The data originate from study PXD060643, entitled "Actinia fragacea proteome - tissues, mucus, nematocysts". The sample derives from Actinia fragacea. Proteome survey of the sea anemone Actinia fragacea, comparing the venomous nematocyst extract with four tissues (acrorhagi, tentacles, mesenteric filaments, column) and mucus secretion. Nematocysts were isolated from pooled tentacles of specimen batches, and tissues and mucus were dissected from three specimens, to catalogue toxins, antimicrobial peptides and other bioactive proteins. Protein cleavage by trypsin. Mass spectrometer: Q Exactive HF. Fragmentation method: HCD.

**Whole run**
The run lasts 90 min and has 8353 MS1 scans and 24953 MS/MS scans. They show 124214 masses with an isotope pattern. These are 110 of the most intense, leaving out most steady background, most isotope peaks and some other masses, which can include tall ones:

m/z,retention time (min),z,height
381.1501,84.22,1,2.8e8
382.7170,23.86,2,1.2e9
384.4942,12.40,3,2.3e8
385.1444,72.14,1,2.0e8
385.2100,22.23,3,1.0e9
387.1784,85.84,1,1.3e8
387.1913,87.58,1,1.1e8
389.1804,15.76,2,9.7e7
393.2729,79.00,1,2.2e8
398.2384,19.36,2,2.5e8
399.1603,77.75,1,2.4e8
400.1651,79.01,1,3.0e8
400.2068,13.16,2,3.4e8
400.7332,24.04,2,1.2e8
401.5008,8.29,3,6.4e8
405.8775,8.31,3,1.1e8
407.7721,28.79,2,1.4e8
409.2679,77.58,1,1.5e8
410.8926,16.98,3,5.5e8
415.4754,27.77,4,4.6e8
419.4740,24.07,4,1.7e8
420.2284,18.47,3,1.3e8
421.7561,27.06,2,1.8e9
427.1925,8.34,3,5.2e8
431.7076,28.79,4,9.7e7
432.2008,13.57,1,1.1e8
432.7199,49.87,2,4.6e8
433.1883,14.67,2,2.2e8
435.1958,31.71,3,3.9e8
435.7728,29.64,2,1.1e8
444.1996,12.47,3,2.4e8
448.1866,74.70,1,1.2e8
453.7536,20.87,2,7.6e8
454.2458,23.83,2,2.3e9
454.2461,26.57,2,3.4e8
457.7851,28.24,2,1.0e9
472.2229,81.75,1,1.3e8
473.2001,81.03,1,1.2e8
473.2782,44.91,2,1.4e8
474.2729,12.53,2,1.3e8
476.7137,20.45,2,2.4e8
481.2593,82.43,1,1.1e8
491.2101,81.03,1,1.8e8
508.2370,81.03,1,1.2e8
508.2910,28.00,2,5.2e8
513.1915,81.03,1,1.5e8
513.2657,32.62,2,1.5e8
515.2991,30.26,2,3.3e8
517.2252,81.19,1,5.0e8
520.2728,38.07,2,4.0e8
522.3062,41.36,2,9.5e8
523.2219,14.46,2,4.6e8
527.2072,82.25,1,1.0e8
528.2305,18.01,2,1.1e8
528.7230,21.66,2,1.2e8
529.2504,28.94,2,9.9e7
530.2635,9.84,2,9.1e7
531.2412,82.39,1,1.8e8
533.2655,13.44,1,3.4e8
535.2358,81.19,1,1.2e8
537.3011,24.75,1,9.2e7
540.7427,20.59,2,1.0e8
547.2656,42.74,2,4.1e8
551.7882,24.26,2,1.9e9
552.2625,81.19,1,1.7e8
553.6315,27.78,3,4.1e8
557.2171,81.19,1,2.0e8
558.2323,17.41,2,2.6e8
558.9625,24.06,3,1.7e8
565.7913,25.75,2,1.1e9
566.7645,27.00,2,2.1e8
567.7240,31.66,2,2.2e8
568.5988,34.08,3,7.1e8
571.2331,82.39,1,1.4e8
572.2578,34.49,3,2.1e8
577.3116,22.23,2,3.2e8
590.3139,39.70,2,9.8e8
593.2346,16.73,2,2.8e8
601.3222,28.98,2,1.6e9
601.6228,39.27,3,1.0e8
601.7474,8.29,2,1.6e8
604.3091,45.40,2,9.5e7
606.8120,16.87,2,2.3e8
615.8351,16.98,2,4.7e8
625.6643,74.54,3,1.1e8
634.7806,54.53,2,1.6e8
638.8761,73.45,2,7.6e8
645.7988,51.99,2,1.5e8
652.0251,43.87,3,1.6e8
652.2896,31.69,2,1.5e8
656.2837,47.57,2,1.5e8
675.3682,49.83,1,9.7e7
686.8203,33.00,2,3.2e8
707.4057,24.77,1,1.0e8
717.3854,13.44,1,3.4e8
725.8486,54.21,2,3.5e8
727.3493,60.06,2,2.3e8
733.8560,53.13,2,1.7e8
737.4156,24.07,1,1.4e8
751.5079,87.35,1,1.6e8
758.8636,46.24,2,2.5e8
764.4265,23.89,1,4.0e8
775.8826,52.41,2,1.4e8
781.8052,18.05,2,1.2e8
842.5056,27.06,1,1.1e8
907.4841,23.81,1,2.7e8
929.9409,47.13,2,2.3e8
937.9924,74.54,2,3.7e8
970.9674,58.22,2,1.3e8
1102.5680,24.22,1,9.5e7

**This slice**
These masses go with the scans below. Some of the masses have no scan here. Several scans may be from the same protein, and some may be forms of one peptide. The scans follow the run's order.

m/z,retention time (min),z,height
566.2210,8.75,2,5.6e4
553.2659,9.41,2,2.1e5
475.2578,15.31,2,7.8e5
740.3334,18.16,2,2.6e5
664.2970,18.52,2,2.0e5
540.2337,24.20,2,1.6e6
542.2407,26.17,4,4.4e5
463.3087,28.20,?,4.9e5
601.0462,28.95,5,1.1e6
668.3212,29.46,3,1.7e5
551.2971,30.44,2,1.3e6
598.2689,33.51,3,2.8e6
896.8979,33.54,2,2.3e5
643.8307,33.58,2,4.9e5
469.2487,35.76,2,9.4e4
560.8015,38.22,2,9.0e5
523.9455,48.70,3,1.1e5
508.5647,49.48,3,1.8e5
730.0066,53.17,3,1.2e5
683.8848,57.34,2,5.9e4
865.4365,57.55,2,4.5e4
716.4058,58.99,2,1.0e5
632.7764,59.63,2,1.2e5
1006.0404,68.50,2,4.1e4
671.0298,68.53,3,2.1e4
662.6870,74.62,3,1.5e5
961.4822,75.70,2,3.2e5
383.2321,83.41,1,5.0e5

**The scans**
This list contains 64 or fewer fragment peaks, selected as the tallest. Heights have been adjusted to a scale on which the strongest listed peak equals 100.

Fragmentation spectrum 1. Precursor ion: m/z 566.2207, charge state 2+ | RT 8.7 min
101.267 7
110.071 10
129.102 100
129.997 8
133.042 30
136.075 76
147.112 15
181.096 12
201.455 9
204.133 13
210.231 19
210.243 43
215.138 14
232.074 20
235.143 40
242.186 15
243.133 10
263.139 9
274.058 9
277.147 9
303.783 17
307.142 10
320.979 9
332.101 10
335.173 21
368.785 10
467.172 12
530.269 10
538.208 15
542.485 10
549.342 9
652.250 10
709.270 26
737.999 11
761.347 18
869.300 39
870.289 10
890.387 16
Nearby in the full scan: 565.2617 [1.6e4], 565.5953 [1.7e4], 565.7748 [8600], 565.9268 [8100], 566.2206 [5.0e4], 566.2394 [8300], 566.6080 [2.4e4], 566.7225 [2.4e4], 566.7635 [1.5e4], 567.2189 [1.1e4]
Matched peaks:
| m/z | ion |
|---|---|
| 147.112 | y1 |
| 307.142 | y2 |
| 467.172 | y3 |
| 538.208 | y4 |
| 652.250 | y5 |
| 709.270 | y6 |
| 869.300 | y7 |
| 263.139 | b2 |
| 129.102 | y1-H2O |
| 235.143 | a2 |
| 332.101 | int C[Carbamidomethyl]GN |
| 133.042 | Imm-C(cam) |
| 136.075 | Imm-Y |
Best candidate: VYC[Carbamidomethyl]GNAC[Carbamidomethyl]C[Carbamidomethyl]K
Probability: 0.99
Competing matches: none
Source protein: Collagen triple helix repeat-containing protein 1-like isoform X1 (LOC116299077, A0A6P8ICP0, Actinia tenebrosa)

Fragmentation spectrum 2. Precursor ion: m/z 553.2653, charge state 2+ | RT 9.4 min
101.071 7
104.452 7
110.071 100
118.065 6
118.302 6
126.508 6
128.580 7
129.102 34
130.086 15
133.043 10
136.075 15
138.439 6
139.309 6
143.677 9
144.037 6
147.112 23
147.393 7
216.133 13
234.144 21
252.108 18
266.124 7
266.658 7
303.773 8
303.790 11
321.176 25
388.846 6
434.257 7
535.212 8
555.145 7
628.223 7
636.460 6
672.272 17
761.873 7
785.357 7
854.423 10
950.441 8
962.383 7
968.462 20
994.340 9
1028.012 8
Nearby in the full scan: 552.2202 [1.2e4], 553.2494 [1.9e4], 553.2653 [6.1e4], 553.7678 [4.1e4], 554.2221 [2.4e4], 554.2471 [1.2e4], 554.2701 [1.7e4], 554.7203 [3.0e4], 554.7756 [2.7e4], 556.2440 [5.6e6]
Matched peaks:
| m/z | ion |
|---|---|
| 147.112 | y1 |
| 234.144 | y2 |
| 321.176 | y3 |
| 434.257 | y4 |
| 854.423 | y7 |
| 968.462 | y8 |
| 252.108 | b2 |
| 672.272 | b5 |
| 785.357 | b6 |
| 129.102 | y1-H2O |
| 130.086 | y1-NH3 |
| 216.133 | y2-H2O |
| 535.212 | int NEYQ |
| 101.071 | Imm-Q |
| 110.071 | Imm-H |
| 136.075 | Imm-Y |
Best candidate: HNEYQISSK
Probability: 0.99
Competing matches: none
Source protein: Sorting nexin-8-like (LOC116302372, A0A6P8IL34, Actinia tenebrosa)

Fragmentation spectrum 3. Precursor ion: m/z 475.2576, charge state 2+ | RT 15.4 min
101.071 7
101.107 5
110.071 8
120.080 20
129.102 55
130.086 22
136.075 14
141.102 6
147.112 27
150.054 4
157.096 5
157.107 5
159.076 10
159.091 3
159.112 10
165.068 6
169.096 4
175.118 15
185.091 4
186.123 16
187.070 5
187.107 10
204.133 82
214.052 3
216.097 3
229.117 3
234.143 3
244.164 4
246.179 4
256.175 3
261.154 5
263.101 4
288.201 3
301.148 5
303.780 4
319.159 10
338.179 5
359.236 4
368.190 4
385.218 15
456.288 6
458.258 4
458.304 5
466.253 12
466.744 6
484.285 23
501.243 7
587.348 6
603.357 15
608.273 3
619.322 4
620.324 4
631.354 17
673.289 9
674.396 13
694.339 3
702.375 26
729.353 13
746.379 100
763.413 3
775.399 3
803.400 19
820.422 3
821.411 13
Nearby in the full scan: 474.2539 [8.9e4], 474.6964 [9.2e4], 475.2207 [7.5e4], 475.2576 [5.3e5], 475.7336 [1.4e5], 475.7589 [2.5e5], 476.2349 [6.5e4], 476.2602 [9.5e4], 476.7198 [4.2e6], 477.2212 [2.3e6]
Matched peaks:
| m/z | ion |
|---|---|
| 147.112 | y1 |
| 204.133 | y2 |
| 319.159 | y3 |
| 694.339 | y6 |
| 256.175 | b2 |
| 385.218 | b3 |
| 484.285 | b4 |
| 631.354 | b5 |
| 746.379 | b6 |
| 803.400 | b7 |
| 129.102 | y1-H2O |
| 130.086 | y1-NH3 |
| 186.123 | y2-H2O |
| 187.107 | y2-NH3 |
| 301.148 | y3-H2O |
| 775.399 | y7-H2O |
| 368.190 | b3-NH3 |
| 729.353 | b6-NH3 |
| 456.288 | a4 |
| 603.357 | a5 |
| 466.253 | prec-H2O^2+ |
| 466.744 | prec-NH3^2+ |
| 229.117 | int VE |
| 263.101 | int FD |
| 101.107 | Imm-K |
| 120.080 | Imm-F |
Best candidate: RVEVFDGK
Probability: 0.99
Competing matches: none
Source protein: Uncharacterized protein LOC116295159 (LOC116295159, A0A6P8HTM5, Actinia tenebrosa)

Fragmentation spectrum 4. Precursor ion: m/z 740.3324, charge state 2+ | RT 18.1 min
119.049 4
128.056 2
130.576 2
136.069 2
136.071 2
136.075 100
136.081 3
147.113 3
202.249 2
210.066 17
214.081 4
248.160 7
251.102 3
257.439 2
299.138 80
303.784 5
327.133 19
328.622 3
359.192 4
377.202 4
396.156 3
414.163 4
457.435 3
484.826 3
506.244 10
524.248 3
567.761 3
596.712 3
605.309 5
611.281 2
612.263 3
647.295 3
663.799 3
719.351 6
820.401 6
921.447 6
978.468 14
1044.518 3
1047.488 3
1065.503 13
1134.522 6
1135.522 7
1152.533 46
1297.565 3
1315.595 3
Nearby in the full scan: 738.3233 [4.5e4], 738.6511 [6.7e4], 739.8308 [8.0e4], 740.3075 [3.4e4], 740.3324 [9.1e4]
Matched peaks:
| m/z | ion |
|---|---|
| 147.113 | y1 |
| 248.160 | y2 |
| 377.202 | y3 |
| 506.244 | y4 |
| 605.309 | y5 |
| 719.351 | y6 |
| 820.401 | y7 |
| 921.447 | y8 |
| 978.468 | y9 |
| 1065.503 | y10 |
| 1152.533 | y11 |
| 1315.595 | y12 |
| 327.133 | b2 |
| 414.163 | b3 |
| 359.192 | y3-H2O |
| 1047.488 | y10-H2O |
| 524.248 | y10-H2O^2+ |
| 1134.522 | y11-H2O |
| 567.761 | y11-H2O^2+ |
| 396.156 | b3-H2O |
| 299.138 | a2 |
| 251.102 | int YS |
| 136.075 | Imm-Y |
| 1135.522 | y11-H2O M+1 |
Best candidate: YYSSGTTNVEETK via the M+1 peak
Probability: 0.99
Competing matches: none
Source protein: Uncharacterized protein LOC116306472 isoform X1 (LOC116306472, A0A6P8J2W0, Actinia tenebrosa)

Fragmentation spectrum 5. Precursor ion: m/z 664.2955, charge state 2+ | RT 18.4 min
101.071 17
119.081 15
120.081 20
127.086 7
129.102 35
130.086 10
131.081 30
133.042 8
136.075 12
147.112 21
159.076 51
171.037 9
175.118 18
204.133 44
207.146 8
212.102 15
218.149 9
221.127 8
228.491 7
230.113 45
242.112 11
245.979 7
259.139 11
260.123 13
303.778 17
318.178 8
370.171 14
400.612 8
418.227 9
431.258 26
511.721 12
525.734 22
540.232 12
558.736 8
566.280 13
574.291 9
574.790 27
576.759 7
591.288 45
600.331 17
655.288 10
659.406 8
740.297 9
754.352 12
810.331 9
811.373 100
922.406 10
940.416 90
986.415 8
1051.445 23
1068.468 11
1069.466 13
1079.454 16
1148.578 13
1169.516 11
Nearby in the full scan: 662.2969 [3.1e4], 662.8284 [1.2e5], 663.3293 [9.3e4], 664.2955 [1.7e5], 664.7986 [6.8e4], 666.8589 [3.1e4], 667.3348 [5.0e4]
Matched peaks:
| m/z | ion |
|---|---|
| 147.112 | y1 |
| 204.133 | y2 |
| 431.258 | y5 |
| 591.288 | y6 |
| 754.352 | y7 |
| 811.373 | y8 |
| 940.416 | y9 |
| 1068.468 | y10 |
| 1169.516 | y11 |
| 159.076 | b2 |
| 260.123 | b3 |
| 129.102 | y1-H2O |
| 130.086 | y1-NH3 |
| 922.406 | y9-H2O |
| 1051.445 | y10-NH3 |
| 525.734 | y10-H2O^2+ |
| 242.112 | b3-H2O |
| 370.171 | b4-H2O |
| 131.081 | a2 |
| 655.288 | prec-H2O^2+ |
| 212.102 | int TQ-H2O |
| 230.113 | int TQ |
| 101.071 | Imm-Q |
| 133.042 | Imm-C(cam) |
| 136.075 | Imm-Y |
| 1069.466 | y10 M+1 |
Best candidate: SATQEGYC[Carbamidomethyl]GGIGK
Probability: 0.99
Competing matches: none
Source protein: Collagen triple helix repeat-containing protein 1-like isoform X1 (LOC116299077, A0A6P8ICP0, Actinia tenebrosa)

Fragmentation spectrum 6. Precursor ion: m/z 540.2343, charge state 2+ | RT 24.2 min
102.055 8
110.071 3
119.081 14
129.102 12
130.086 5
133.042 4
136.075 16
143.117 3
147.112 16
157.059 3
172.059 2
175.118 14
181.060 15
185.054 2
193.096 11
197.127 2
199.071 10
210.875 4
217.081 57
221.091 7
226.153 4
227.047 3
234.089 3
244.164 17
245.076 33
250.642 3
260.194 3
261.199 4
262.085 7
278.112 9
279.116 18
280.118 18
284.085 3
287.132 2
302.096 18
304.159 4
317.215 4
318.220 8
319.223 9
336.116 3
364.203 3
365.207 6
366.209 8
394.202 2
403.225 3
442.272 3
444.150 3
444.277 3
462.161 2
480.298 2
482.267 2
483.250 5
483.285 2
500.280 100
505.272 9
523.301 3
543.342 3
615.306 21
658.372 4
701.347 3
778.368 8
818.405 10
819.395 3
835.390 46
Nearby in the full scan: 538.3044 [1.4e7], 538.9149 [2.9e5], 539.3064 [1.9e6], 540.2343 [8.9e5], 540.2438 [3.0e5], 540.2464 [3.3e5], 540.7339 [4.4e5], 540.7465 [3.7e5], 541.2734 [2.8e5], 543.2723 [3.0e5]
Matched peaks:
| m/z | ion |
|---|---|
| 175.118 | y1 |
| 304.159 | y2 |
| 403.225 | y3 |
| 500.280 | y4 |
| 250.642 | y4^2+ |
| 615.306 | y5 |
| 778.368 | y6 |
| 835.390 | y7 |
| 245.076 | b2 |
| 302.096 | b3 |
| 287.132 | y2-NH3 |
| 482.267 | y4-H2O |
| 483.250 | y4-NH3 |
| 284.085 | b3-H2O |
| 217.081 | a2 |
| 193.096 | int GY-CO |
| 197.127 | int PV |
| 221.091 | int GY |
| 336.116 | int GYD |
| 102.055 | Imm-E |
| 136.075 | Imm-Y |
Best candidate: DEGYDPVER
Probability: 0.99
Competing matches: none
Source protein: Nucleobindin-2-like (LOC116300255, A0A6P8IEY0, Actinia tenebrosa)

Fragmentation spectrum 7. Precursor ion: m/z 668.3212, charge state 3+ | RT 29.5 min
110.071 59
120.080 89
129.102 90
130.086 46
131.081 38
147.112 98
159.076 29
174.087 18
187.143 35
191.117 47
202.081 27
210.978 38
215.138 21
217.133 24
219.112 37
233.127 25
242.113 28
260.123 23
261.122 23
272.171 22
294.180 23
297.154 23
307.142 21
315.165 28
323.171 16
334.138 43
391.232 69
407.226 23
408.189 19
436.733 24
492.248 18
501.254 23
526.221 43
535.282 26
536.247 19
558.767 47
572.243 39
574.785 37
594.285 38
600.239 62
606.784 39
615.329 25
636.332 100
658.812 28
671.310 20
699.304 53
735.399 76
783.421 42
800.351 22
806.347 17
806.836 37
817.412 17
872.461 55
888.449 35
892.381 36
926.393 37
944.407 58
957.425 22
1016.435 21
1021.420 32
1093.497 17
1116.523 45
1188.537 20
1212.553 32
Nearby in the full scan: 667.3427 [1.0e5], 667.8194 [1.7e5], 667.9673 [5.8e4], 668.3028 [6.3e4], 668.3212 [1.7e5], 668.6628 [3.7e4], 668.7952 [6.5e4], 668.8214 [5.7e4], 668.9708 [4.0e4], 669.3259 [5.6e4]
Matched peaks: -
Best candidate: no peptide assigned

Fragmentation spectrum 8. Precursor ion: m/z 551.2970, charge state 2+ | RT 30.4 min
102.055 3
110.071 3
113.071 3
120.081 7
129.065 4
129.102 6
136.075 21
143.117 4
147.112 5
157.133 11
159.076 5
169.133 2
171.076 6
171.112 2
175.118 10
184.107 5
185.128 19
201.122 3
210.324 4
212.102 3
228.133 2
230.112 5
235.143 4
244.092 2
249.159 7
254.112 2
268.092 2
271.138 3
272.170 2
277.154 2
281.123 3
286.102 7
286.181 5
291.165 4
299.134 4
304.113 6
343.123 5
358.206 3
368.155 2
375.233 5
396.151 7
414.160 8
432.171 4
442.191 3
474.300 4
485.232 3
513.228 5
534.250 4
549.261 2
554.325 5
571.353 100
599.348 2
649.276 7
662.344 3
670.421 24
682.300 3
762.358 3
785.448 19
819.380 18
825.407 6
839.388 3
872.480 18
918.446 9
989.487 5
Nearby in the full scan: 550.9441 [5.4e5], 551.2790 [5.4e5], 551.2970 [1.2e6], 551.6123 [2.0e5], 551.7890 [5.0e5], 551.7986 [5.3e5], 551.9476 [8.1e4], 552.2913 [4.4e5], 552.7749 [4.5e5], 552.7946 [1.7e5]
Matched peaks:
| m/z | ion |
|---|---|
| 175.118 | y1 |
| 375.233 | y3 |
| 474.300 | y4 |
| 571.353 | y5 |
| 286.181 | y5^2+ |
| 670.421 | y6 |
| 785.448 | y7 |
| 872.480 | y8 |
| 129.065 | b2 |
| 230.112 | b3 |
| 432.171 | b5 |
| 358.206 | y3-NH3 |
| 554.325 | y5-NH3 |
| 212.102 | b3-H2O |
| 299.134 | b4-H2O |
| 414.160 | b5-H2O |
| 513.228 | b6-H2O |
| 159.076 | int GT |
| 201.122 | int SL |
| 286.102 | int TSD-H2O |
| 304.113 | int TSD |
Best candidate: AGTSDVPVSLR
Probability: 0.99
Competing matches: none
Source protein: Uncharacterized protein LOC116307851 (LOC116307851, A0A6P8J899, Actinia tenebrosa)
Another precursor seems to contribute: IAVGIDNESGK (2+), giving y1 147.112, b2 185.128, y3 291.165, y5 534.250, y6 649.276, y7 762.358, y8 819.380, y9 918.446, y10 989.487

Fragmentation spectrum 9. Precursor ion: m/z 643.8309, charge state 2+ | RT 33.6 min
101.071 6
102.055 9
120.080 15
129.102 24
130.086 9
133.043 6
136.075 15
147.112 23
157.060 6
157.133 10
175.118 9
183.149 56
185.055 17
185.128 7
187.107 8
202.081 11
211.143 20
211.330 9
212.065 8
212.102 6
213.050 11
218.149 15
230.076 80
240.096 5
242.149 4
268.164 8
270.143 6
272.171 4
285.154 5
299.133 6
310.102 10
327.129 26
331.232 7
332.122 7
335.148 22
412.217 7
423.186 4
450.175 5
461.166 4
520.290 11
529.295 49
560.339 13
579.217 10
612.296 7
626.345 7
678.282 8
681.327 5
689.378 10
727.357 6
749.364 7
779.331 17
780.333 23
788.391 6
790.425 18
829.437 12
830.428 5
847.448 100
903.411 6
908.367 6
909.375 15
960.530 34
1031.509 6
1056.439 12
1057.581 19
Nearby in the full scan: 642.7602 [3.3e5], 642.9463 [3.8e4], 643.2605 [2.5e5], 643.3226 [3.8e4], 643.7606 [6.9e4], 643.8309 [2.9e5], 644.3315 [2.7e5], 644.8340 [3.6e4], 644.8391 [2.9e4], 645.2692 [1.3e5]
Matched peaks:
| m/z | ion |
|---|---|
| 147.112 | y1 |
| 218.149 | y2 |
| 331.232 | y3 |
| 560.339 | y5 |
| 689.378 | y6 |
| 790.425 | y7 |
| 847.448 | y8 |
| 960.530 | y9 |
| 1057.581 | y10 |
| 529.295 | y10^2+ |
| 230.076 | b2 |
| 327.129 | b3 |
| 129.102 | y1-H2O |
| 130.086 | y1-NH3 |
| 829.437 | y8-H2O |
| 830.428 | y8-NH3 |
| 520.290 | y10-H2O^2+ |
| 212.065 | b2-H2O |
| 213.050 | b2-NH3 |
| 310.102 | b3-NH3 |
| 423.186 | b4-NH3 |
| 202.081 | a2 |
| 299.133 | a3 |
| 157.133 | int IA-CO |
| 183.149 | int PL-CO |
| 185.128 | int IA |
| 211.143 | int PL |
| 212.102 | int NP |
| 242.149 | int QI |
| 268.164 | int PLG |
| 101.071 | Imm-Q |
| 102.055 | Imm-E |
Best candidate: DNPLGTETQIAK
Probability: 0.99
Competing matches: none
Source protein: Uncharacterized protein LOC116306472 isoform X1 (LOC116306472, A0A6P8J2W0, Actinia tenebrosa)

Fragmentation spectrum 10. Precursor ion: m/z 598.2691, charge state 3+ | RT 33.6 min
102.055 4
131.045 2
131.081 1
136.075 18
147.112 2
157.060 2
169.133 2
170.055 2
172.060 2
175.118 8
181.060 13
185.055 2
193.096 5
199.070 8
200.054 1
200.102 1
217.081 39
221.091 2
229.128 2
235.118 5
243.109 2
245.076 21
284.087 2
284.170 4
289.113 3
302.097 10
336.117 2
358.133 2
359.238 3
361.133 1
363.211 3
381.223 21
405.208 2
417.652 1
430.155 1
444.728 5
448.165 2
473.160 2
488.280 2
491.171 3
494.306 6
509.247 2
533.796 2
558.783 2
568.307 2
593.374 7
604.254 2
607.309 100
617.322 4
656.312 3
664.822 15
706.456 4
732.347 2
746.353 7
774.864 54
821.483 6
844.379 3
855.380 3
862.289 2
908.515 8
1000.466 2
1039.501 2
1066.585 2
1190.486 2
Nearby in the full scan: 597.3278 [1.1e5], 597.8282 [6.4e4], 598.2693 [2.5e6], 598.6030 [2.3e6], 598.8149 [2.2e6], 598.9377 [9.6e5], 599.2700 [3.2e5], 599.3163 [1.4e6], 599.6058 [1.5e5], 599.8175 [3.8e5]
Compared with scan 6, this peptide measures about 713.33 Da heavier. The peaks in common include that scan's b2, b3 and y1. Shifted by that mass, divided by the ion's charge: scan 6's y4^2+ to 607.309 (y10^2+ here).
Matched peaks:
| m/z | ion |
|---|---|
| 175.118 | y1 |
| 359.238 | y3 |
| 488.280 | y4 |
| 617.322 | y5 |
| 732.347 | y6 |
| 444.728 | y7^2+ |
| 509.247 | y8^2+ |
| 558.783 | y9^2+ |
| 607.309 | y10^2+ |
| 664.822 | y11^2+ |
| 746.353 | y12^2+ |
| 774.864 | y13^2+ |
| 245.076 | b2 |
| 302.097 | b3 |
| 229.128 | y2-NH3 |
| 1000.466 | y8-NH3 |
| 656.312 | y11-NH3^2+ |
| 284.087 | b3-H2O |
| 217.081 | a2 |
| 193.096 | int GY-CO |
| 221.091 | int GY |
| 336.117 | int GYD |
| 102.055 | Imm-E |
| 136.075 | Imm-Y |
Best candidate: DEGYDPVERDEEIAR
Probability: 0.99
Competing matches: none
Source protein: Nucleobindin-2-like (LOC116300255, A0A6P8IEY0, Actinia tenebrosa)

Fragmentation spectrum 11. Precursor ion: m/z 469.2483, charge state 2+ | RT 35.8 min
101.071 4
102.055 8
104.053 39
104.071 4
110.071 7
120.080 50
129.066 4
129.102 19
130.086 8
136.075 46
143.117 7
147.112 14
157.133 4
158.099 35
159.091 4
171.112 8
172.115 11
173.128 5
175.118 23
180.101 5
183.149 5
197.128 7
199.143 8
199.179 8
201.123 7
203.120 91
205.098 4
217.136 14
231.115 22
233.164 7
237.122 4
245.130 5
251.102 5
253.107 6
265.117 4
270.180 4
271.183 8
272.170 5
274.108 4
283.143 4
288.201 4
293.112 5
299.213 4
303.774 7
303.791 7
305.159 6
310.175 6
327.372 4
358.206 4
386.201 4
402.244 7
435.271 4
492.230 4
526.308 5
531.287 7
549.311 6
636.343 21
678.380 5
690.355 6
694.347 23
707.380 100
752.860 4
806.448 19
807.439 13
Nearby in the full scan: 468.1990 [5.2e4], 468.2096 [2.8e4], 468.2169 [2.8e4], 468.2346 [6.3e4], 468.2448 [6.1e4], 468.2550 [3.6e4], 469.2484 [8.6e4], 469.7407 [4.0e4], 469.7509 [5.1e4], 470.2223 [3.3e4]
Matched peaks:
| m/z | ion |
|---|---|
| 175.118 | y1 |
| 435.271 | y3 |
| 549.311 | y4 |
| 636.343 | y5 |
| 707.380 | y6 |
| 806.448 | y7 |
| 231.115 | b2 |
| 305.159 | y2-NH3 |
| 690.355 | y6-NH3 |
| 203.120 | a2 |
| 143.117 | int VA-CO |
| 171.112 | int VA |
| 386.201 | int ASNI |
| 104.053 | Imm-M |
| 120.080 | Imm-F |
Best candidate: MVASNIFR
Probability: 0.99
Competing matches: none
Source protein: Serine/threonine protein phosphatase 2A regulatory subunit (LOC116288369, A0A6P8HEK3, Actinia tenebrosa)

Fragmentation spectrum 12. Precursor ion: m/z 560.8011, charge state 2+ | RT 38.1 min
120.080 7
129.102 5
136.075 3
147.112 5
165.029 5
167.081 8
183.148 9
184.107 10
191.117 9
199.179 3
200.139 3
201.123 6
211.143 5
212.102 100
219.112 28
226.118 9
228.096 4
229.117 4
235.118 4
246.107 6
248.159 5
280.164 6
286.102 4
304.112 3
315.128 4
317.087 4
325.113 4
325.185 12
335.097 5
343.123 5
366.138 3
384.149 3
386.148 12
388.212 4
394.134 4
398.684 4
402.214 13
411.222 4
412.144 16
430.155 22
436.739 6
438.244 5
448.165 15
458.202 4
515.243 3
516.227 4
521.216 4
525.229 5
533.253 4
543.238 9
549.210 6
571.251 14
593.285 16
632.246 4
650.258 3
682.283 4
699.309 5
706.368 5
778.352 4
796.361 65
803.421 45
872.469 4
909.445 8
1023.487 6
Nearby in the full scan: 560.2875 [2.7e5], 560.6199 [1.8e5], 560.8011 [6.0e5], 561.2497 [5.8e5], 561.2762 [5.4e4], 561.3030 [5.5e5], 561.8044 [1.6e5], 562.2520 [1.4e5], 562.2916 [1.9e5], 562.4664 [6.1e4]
Matched peaks:
| m/z | ion |
|---|---|
| 593.285 | y5 |
| 706.368 | y6 |
| 803.421 | y7 |
| 402.214 | y7^2+ |
| 219.112 | b2 |
| 191.117 | a2 |
| 120.080 | Imm-F |
Best candidate: FAVPITESTR
Probability: 0.90
Competing matches: none
Source protein: Uncharacterized protein LOC116295159 (LOC116295159, A0A6P8HTM5, Actinia tenebrosa)

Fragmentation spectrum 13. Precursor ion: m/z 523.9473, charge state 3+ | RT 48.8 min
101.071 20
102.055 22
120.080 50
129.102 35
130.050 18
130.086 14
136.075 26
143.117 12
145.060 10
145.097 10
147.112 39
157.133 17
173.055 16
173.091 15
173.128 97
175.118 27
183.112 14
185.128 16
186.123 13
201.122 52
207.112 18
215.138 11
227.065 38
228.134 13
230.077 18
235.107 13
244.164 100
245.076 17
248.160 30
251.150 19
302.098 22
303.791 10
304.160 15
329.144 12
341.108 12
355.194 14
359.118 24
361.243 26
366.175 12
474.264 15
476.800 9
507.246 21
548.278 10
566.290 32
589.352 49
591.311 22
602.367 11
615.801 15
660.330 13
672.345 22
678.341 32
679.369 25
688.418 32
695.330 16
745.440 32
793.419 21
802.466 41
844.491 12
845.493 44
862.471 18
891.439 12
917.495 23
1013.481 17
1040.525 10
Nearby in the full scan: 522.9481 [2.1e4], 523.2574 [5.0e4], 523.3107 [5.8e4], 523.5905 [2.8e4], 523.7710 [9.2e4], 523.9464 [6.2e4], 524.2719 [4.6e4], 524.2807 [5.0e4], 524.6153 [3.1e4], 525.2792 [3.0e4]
Matched peaks:
| m/z | ion |
|---|---|
| 147.112 | y1 |
| 244.164 | y2 |
| 591.311 | y5 |
| 678.341 | y6 |
| 251.150 | b2 |
| 366.175 | b3 |
| 566.290 | b5 |
| 679.369 | b6 |
| 793.419 | b7 |
| 129.102 | y1-H2O |
| 130.086 | y1-NH3 |
| 355.194 | y3-H2O |
| 660.330 | y6-H2O |
| 548.278 | b5-H2O |
| 102.055 | Imm-E |
| 120.080 | Imm-F |
Best candidate: LHDSLLNVSFAEPK
Probability: 0.98
Competing matches: none
Source protein: TAR DNA-binding protein 43-like (LOC116303252, A0A6P8IP16, Actinia tenebrosa)

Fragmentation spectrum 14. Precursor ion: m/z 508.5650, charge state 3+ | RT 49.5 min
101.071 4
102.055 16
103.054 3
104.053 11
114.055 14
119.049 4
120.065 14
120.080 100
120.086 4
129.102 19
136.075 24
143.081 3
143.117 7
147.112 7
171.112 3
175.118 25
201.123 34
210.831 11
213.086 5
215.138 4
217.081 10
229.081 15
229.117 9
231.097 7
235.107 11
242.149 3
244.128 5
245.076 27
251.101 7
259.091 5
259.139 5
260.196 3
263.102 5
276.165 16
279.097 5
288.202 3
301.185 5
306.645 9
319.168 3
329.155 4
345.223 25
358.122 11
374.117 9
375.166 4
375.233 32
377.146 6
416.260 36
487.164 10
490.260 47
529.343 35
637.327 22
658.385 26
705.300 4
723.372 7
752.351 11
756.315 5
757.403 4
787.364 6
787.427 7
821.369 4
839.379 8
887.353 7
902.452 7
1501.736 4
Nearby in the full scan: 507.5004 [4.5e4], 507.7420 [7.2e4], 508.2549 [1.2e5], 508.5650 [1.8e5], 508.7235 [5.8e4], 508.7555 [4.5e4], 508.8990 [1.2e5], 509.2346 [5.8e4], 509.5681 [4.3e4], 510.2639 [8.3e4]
Matched peaks:
| m/z | ion |
|---|---|
| 175.118 | y1 |
| 276.165 | y2 |
| 375.233 | y3 |
| 490.260 | y4 |
| 637.327 | y5 |
| 319.168 | y5^2+ |
| 752.351 | y6 |
| 839.379 | y7 |
| 375.166 | b3 |
| 887.353 | b7 |
| 259.139 | y2-NH3 |
| 821.369 | y7-H2O |
| 104.053 | Imm-M |
| 120.080 | Imm-F |
| 136.075 | Imm-Y |
Best candidate: MKDYFSDFDVTR
Probability: 0.99
Competing matches: none
Source protein: Uncharacterized protein LOC116307851 (LOC116307851, A0A6P8J899, Actinia tenebrosa)

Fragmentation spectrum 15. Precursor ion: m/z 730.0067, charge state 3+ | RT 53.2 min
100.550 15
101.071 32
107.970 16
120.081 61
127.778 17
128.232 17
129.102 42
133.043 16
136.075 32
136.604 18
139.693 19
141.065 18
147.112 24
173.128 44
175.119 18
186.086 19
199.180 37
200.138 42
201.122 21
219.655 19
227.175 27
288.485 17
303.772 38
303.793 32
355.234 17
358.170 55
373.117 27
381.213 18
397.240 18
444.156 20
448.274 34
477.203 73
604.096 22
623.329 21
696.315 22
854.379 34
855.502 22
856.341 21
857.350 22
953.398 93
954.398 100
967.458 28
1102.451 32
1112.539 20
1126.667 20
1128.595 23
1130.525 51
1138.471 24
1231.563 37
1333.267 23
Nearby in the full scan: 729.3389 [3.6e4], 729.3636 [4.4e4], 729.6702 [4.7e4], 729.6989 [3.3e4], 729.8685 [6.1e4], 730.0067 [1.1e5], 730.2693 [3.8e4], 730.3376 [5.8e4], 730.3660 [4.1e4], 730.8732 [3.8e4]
Matched peaks:
| m/z | ion |
|---|---|
| 147.112 | y1 |
| 381.213 | y3 |
| 696.315 | y6 |
| 856.341 | y7 |
| 953.398 | y8 |
| 477.203 | y8^2+ |
| 1138.471 | y10 |
| 227.175 | b2 |
| 355.234 | b3 |
| 129.102 | y1-H2O |
| 199.180 | a2 |
| 373.117 | int PC[Carbamidomethyl]D |
| 444.156 | int PC[Carbamidomethyl]DA |
| 101.071 | Imm-Q |
| 120.081 | Imm-F |
| 133.043 | Imm-C(cam) |
| 857.350 | y7 M+1 |
| 954.398 | y8 M+1 |
Best candidate: ILQSSFTDGVANPC[Carbamidomethyl]DAESFK via the M+2 peak
Probability: 0.90
Competing matches: none
Source protein: Uncharacterized protein LOC116307851 (LOC116307851, A0A6P8J899, Actinia tenebrosa)

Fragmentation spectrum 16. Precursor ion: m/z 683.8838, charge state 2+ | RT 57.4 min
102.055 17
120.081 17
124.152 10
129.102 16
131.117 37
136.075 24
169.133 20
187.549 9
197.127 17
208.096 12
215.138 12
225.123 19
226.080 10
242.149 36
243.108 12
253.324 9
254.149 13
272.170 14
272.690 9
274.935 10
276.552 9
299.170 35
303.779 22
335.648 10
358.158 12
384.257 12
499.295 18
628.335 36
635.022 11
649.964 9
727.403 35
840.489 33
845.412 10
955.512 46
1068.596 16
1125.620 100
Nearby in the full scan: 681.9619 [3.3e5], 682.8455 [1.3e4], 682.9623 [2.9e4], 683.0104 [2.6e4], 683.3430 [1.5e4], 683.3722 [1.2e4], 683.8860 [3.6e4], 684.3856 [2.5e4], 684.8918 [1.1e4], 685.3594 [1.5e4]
Matched peaks:
| m/z | ion |
|---|---|
| 272.170 | y2 |
| 499.295 | y4 |
| 628.335 | y5 |
| 727.403 | y6 |
| 840.489 | y7 |
| 955.512 | y8 |
| 1068.596 | y9 |
| 1125.620 | y10 |
| 242.149 | b2 |
| 299.170 | b3 |
| 225.123 | b2-NH3 |
| 102.055 | Imm-E |
Best candidate: LQGLDLVEINPR
Probability: 0.99
Competing matches: none
Source protein: Arginase (LOC116306360, A0A6P8IYM1, Actinia tenebrosa)

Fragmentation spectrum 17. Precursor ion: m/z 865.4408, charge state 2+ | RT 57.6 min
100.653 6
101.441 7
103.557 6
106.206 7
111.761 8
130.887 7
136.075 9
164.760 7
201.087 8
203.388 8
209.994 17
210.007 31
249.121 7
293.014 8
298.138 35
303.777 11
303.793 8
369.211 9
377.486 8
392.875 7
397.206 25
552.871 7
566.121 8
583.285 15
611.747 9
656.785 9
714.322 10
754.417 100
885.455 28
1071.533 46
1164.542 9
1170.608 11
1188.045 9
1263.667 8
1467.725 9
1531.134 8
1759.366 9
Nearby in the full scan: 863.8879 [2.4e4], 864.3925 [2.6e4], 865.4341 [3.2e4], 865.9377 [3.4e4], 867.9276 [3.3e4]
Matched peaks:
| m/z | ion |
|---|---|
| 754.417 | y7 |
| 885.455 | y8 |
| 1071.533 | y9 |
| 1170.608 | y10 |
| 1467.725 | y13 |
| 298.138 | int PEA |
| 397.206 | int PEAV |
| 583.285 | int PEAVW |
| 714.322 | int PEAVWM |
| 136.075 | Imm-Y |
Best candidate: VYPEAVWMPPTGVQR
Probability: 0.90
Competing matches: none
Source protein: glutamate carboxypeptidase II (LOC116287417, A0A6P8HBS9, Actinia tenebrosa)

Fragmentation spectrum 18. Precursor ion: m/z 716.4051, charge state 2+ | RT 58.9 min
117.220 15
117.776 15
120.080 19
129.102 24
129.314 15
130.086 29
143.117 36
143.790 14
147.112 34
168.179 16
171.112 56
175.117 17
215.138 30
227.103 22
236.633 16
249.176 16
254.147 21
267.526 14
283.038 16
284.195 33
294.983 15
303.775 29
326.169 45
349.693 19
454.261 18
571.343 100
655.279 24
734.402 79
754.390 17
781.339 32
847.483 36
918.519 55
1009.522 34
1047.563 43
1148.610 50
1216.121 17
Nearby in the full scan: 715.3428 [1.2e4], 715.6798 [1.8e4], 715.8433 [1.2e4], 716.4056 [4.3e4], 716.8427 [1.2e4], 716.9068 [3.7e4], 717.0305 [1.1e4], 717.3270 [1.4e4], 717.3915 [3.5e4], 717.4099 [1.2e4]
Matched peaks:
| m/z | ion |
|---|---|
| 147.112 | y1 |
| 571.343 | y5 |
| 734.402 | y6 |
| 847.483 | y7 |
| 918.519 | y8 |
| 1047.563 | y9 |
| 1148.610 | y10 |
| 171.112 | b2 |
| 284.195 | b3 |
| 129.102 | y1-H2O |
| 130.086 | y1-NH3 |
| 143.117 | a2 |
| 215.138 | int LT |
| 227.103 | int PE |
| 326.169 | int PEV |
Best candidate: GILTEAIYPEVVK
Probability: 0.99
Competing matches: none
Source protein: Serine/threonine protein phosphatase 2A regulatory subunit (LOC116288369, A0A6P8HEK3, Actinia tenebrosa)

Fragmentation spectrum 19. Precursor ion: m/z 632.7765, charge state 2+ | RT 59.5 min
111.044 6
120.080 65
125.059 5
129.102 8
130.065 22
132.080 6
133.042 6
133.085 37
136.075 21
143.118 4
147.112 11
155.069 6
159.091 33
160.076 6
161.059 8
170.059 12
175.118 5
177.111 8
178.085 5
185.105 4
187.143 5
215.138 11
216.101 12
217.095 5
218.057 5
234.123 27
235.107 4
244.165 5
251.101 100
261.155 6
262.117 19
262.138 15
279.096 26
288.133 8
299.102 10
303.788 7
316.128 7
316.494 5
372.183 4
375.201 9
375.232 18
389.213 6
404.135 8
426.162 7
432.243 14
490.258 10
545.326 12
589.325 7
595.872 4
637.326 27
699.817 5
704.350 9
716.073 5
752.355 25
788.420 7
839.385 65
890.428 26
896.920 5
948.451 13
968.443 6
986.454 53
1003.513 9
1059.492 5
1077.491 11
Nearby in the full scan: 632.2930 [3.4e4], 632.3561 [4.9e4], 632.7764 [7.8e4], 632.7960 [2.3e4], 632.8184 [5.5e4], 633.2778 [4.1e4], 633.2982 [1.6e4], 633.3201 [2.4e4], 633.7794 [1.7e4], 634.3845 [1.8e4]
Against scan 14, this peptide measures about 259.13 Da lighter. The peaks in common include that scan's y1, y3, y4, y5, y6 and y7.
Matched peaks:
| m/z | ion |
|---|---|
| 175.118 | y1 |
| 375.232 | y3 |
| 490.258 | y4 |
| 637.326 | y5 |
| 752.355 | y6 |
| 839.385 | y7 |
| 986.454 | y8 |
| 279.096 | b2 |
| 426.162 | b3 |
| 968.443 | y8-H2O |
| 251.101 | a2 |
| 217.095 | int FS-H2O |
| 235.107 | int FS |
| 120.080 | Imm-F |
| 136.075 | Imm-Y |
Best candidate: DYFSDFDVTR
Probability: 0.99
Competing matches: none
Source protein: Uncharacterized protein LOC116307851 (LOC116307851, A0A6P8J899, Actinia tenebrosa)

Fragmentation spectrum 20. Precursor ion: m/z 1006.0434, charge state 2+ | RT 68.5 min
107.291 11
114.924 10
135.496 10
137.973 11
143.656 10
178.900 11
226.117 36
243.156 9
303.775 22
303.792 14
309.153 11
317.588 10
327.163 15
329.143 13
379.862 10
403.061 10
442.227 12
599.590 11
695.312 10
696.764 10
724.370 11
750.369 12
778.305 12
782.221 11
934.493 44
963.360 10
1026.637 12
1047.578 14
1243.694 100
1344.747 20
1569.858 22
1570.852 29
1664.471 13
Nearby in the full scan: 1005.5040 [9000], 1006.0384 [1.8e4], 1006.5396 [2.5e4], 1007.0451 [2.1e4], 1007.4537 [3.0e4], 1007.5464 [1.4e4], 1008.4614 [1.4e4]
Matched peaks:
| m/z | ion |
|---|---|
| 934.493 | y8 |
| 1047.578 | y9 |
| 1243.694 | y11 |
| 1344.747 | y12 |
| 1569.858 | y14 |
| 442.227 | b5 |
| 750.369 | b8-H2O |
| 309.153 | int PQT-H2O |
| 327.163 | int PQT |
| 329.143 | int GVGD |
| 1570.852 | y14 M+1 |
Best candidate: IGVGDPQTPVLPSIEGIYR
Probability: 0.90
Competing matches: none
Source protein: glutamate carboxypeptidase II (LOC116287417, A0A6P8HBS9, Actinia tenebrosa)

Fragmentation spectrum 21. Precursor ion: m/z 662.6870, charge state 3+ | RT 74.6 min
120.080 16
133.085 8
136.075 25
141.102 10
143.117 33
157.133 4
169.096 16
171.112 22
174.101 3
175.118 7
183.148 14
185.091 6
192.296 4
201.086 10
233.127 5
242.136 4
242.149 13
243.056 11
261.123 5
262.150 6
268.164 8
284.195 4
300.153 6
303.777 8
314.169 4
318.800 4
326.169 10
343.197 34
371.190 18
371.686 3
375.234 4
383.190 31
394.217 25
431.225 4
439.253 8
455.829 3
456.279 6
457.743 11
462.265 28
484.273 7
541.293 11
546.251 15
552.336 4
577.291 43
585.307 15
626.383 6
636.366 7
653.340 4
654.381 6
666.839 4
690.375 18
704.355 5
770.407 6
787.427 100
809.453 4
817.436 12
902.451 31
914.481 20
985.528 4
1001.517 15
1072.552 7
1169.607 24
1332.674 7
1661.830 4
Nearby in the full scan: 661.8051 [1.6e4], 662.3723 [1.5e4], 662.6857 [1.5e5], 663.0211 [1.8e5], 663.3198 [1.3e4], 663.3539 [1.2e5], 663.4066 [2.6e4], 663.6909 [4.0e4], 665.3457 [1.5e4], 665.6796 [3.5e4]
Matched peaks:
| m/z | ion |
|---|---|
| 175.118 | y1 |
| 262.150 | y2 |
| 375.234 | y3 |
| 462.265 | y4 |
| 577.291 | y5 |
| 690.375 | y6 |
| 787.427 | y7 |
| 394.217 | y7^2+ |
| 902.451 | y8 |
| 1001.517 | y9 |
| 1072.552 | y10 |
| 1169.607 | y11 |
| 585.307 | y11^2+ |
| 1332.674 | y12 |
| 666.839 | y12^2+ |
| 171.112 | b2 |
| 242.149 | b3 |
| 371.190 | b4 |
| 484.273 | b5 |
| 541.293 | b6 |
| 654.381 | b7 |
| 817.436 | b8 |
| 914.481 | b9 |
| 985.528 | b10 |
| 770.407 | y7-NH3 |
| 636.366 | b7-H2O |
| 143.117 | a2 |
| 343.197 | a4 |
| 456.279 | a5 |
| 626.383 | a7 |
| 141.102 | int PA-CO |
| 169.096 | int PA |
| 201.086 | int AE |
| 233.127 | int YP-CO |
| 261.123 | int YP |
| 268.164 | int PAV |
| 284.195 | int LGI |
| 300.153 | int ELG |
| 314.169 | int IAE |
| 326.169 | int DPL |
| 383.190 | int PAVD |
| 431.225 | int GIYP |
| 136.075 | Imm-Y |
Best candidate: GIAELGIYPAVDPLDSISR
Probability: 0.99
Competing matches: none
Source protein: ATP synthase subunit beta (LOC116305101, A0A6P8IV21, Actinia tenebrosa)

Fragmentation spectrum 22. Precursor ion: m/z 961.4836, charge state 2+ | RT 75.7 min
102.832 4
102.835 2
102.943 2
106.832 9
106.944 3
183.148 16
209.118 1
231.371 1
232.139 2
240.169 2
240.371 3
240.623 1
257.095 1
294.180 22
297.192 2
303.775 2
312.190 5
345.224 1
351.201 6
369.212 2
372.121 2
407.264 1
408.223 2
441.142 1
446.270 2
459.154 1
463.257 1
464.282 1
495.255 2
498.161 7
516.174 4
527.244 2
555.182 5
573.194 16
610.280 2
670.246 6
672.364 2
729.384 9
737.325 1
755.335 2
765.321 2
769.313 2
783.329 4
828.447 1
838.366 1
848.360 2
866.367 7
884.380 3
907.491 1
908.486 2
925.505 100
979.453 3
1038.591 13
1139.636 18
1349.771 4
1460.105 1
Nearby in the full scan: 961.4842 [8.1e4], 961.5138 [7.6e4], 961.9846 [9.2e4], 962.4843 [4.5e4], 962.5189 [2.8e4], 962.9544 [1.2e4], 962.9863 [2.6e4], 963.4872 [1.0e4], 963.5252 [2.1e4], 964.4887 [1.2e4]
Matched peaks:
| m/z | ion |
|---|---|
| 232.139 | y2 |
| 345.224 | y3 |
| 446.270 | y4 |
| 672.364 | y6 |
| 729.384 | y7 |
| 828.447 | y8 |
| 925.505 | y9 |
| 463.257 | y9^2+ |
| 1038.591 | y10 |
| 1139.636 | y11 |
| 1349.771 | y13 |
| 257.095 | b2 |
| 372.121 | b3 |
| 459.154 | b4 |
| 516.174 | b5 |
| 573.194 | b6 |
| 670.246 | b7 |
| 783.329 | b8 |
| 884.380 | b9 |
| 907.491 | y9-H2O |
| 908.486 | y9-NH3 |
| 441.142 | b4-H2O |
| 498.161 | b5-H2O |
| 555.182 | b6-H2O |
| 765.321 | b8-H2O |
| 866.367 | b9-H2O |
| 979.453 | b10-H2O |
| 755.335 | a8 |
| 294.180 | int PIT-H2O |
| 312.190 | int PIT |
| 351.201 | int PVGP |
| 369.212 | int GPIT |
Best candidate: C[Pyro-carbamidomethyl]IDSGGPITIPVGPETLGR
Probability: 0.75
Competing matches: none
Source protein: ATP synthase subunit beta (LOC116305101, A0A6P8IV21, Actinia tenebrosa), if the peptide is right

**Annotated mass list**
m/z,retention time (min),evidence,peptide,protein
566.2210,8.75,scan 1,VYC[Carbamidomethyl]GNAC[Carbamidomethyl]C[Carbamidomethyl]K,Collagen triple helix repeat-containing protein 1-like isoform X1 (A0A6P8ICP0)
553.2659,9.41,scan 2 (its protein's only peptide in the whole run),HNEYQISSK,Sorting nexin-8-like (A0A6P8IL34) (rests on one peptide)
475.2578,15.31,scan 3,RVEVFDGK,Uncharacterized protein LOC116295159 (A0A6P8HTM5)
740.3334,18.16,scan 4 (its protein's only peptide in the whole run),YYSSGTTNVEETK via the M+1 peak,Uncharacterized protein LOC116306472 isoform X1 (A0A6P8J2W0) (rests on one peptide)
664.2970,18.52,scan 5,SATQEGYC[Carbamidomethyl]GGIGK,Collagen triple helix repeat-containing protein 1-like isoform X1 (A0A6P8ICP0)
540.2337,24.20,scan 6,DEGYDPVER,Nucleobindin-2-like (A0A6P8IEY0)
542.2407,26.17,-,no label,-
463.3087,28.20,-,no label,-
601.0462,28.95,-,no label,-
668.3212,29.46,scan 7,no label,-
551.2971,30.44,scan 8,AGTSDVPVSLR,Uncharacterized protein LOC116307851 (A0A6P8J899)
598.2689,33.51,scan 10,DEGYDPVERDEEIAR,Nucleobindin-2-like (A0A6P8IEY0)
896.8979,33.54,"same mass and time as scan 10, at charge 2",DEGYDPVERDEEIAR,Nucleobindin-2-like (A0A6P8IEY0)
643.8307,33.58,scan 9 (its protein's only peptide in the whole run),DNPLGTETQIAK,Uncharacterized protein LOC116306472 isoform X1 (A0A6P8J2W0) (rests on one peptide)
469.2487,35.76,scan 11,MVASNIFR,Serine/threonine protein phosphatase 2A regulatory subunit (A0A6P8HEK3)
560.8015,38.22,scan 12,FAVPITESTR,Uncharacterized protein LOC116295159 (A0A6P8HTM5)
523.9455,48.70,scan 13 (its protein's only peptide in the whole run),LHDSLLNVSFAEPK,TAR DNA-binding protein 43-like (A0A6P8IP16) (rests on one peptide)
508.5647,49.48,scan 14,MKDYFSDFDVTR,Uncharacterized protein LOC116307851 (A0A6P8J899)
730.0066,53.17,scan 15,ILQSSFTDGVANPC[Carbamidomethyl]DAESFK via the M+2 peak,Uncharacterized protein LOC116307851 (A0A6P8J899)
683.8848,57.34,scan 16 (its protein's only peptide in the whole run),LQGLDLVEINPR,Arginase (A0A6P8IYM1) (rests on one peptide)
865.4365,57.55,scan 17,VYPEAVWMPPTGVQR,glutamate carboxypeptidase II (A0A6P8HBS9)
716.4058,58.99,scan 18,GILTEAIYPEVVK,Serine/threonine protein phosphatase 2A regulatory subunit (A0A6P8HEK3)
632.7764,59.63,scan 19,DYFSDFDVTR,Uncharacterized protein LOC116307851 (A0A6P8J899)
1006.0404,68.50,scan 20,IGVGDPQTPVLPSIEGIYR,glutamate carboxypeptidase II (A0A6P8HBS9)
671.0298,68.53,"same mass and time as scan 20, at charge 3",IGVGDPQTPVLPSIEGIYR,glutamate carboxypeptidase II (A0A6P8HBS9)
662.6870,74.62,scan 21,GIAELGIYPAVDPLDSISR,ATP synthase subunit beta (A0A6P8IV21)
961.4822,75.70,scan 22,C[Pyro-carbamidomethyl]IDSGGPITIPVGPETLGR (uncertain),"ATP synthase subunit beta (A0A6P8IV21), if the peptide is right"
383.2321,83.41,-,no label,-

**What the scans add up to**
- Scans 1 and 5: 2 peptides of Collagen triple helix repeat-containing protein 1-like isoform X1 (LOC116299077, A0A6P8ICP0, Actinia tenebrosa). These scans cover residues 87-95 and 132-144 of its 184 residues.
- Scans 3 and 12: 2 peptides of Uncharacterized protein LOC116295159 (LOC116295159, A0A6P8HTM5, Actinia tenebrosa). These scans cover residues 177-186 and 342-349 of its 445 residues.
- Scans 4 and 9: 2 peptides of Uncharacterized protein LOC116306472 isoform X1 (LOC116306472, A0A6P8J2W0, Actinia tenebrosa). These scans cover residues 70-94 of its 518 residues.
- Scans 6 and 10: 2 peptides of Nucleobindin-2-like (LOC116300255, A0A6P8IEY0, Actinia tenebrosa). These scans cover residues 267-281 of its 373 residues.
- Scans 8, 14, 15 and 19: 4 peptides of Uncharacterized protein LOC116307851 (LOC116307851, A0A6P8J899, Actinia tenebrosa). These scans cover residues 137-148, 156-175 and 785-795 of its 1224 residues.
- Scans 11 and 18: 2 peptides of Serine/threonine protein phosphatase 2A regulatory subunit (LOC116288369, A0A6P8HEK3, Actinia tenebrosa). These scans cover residues 120-140 of its 519 residues.
- Scans 17 and 20: 2 peptides of glutamate carboxypeptidase II (LOC116287417, A0A6P8HBS9, Actinia tenebrosa). These scans cover residues 258-272 and 281-299 of its 769 residues.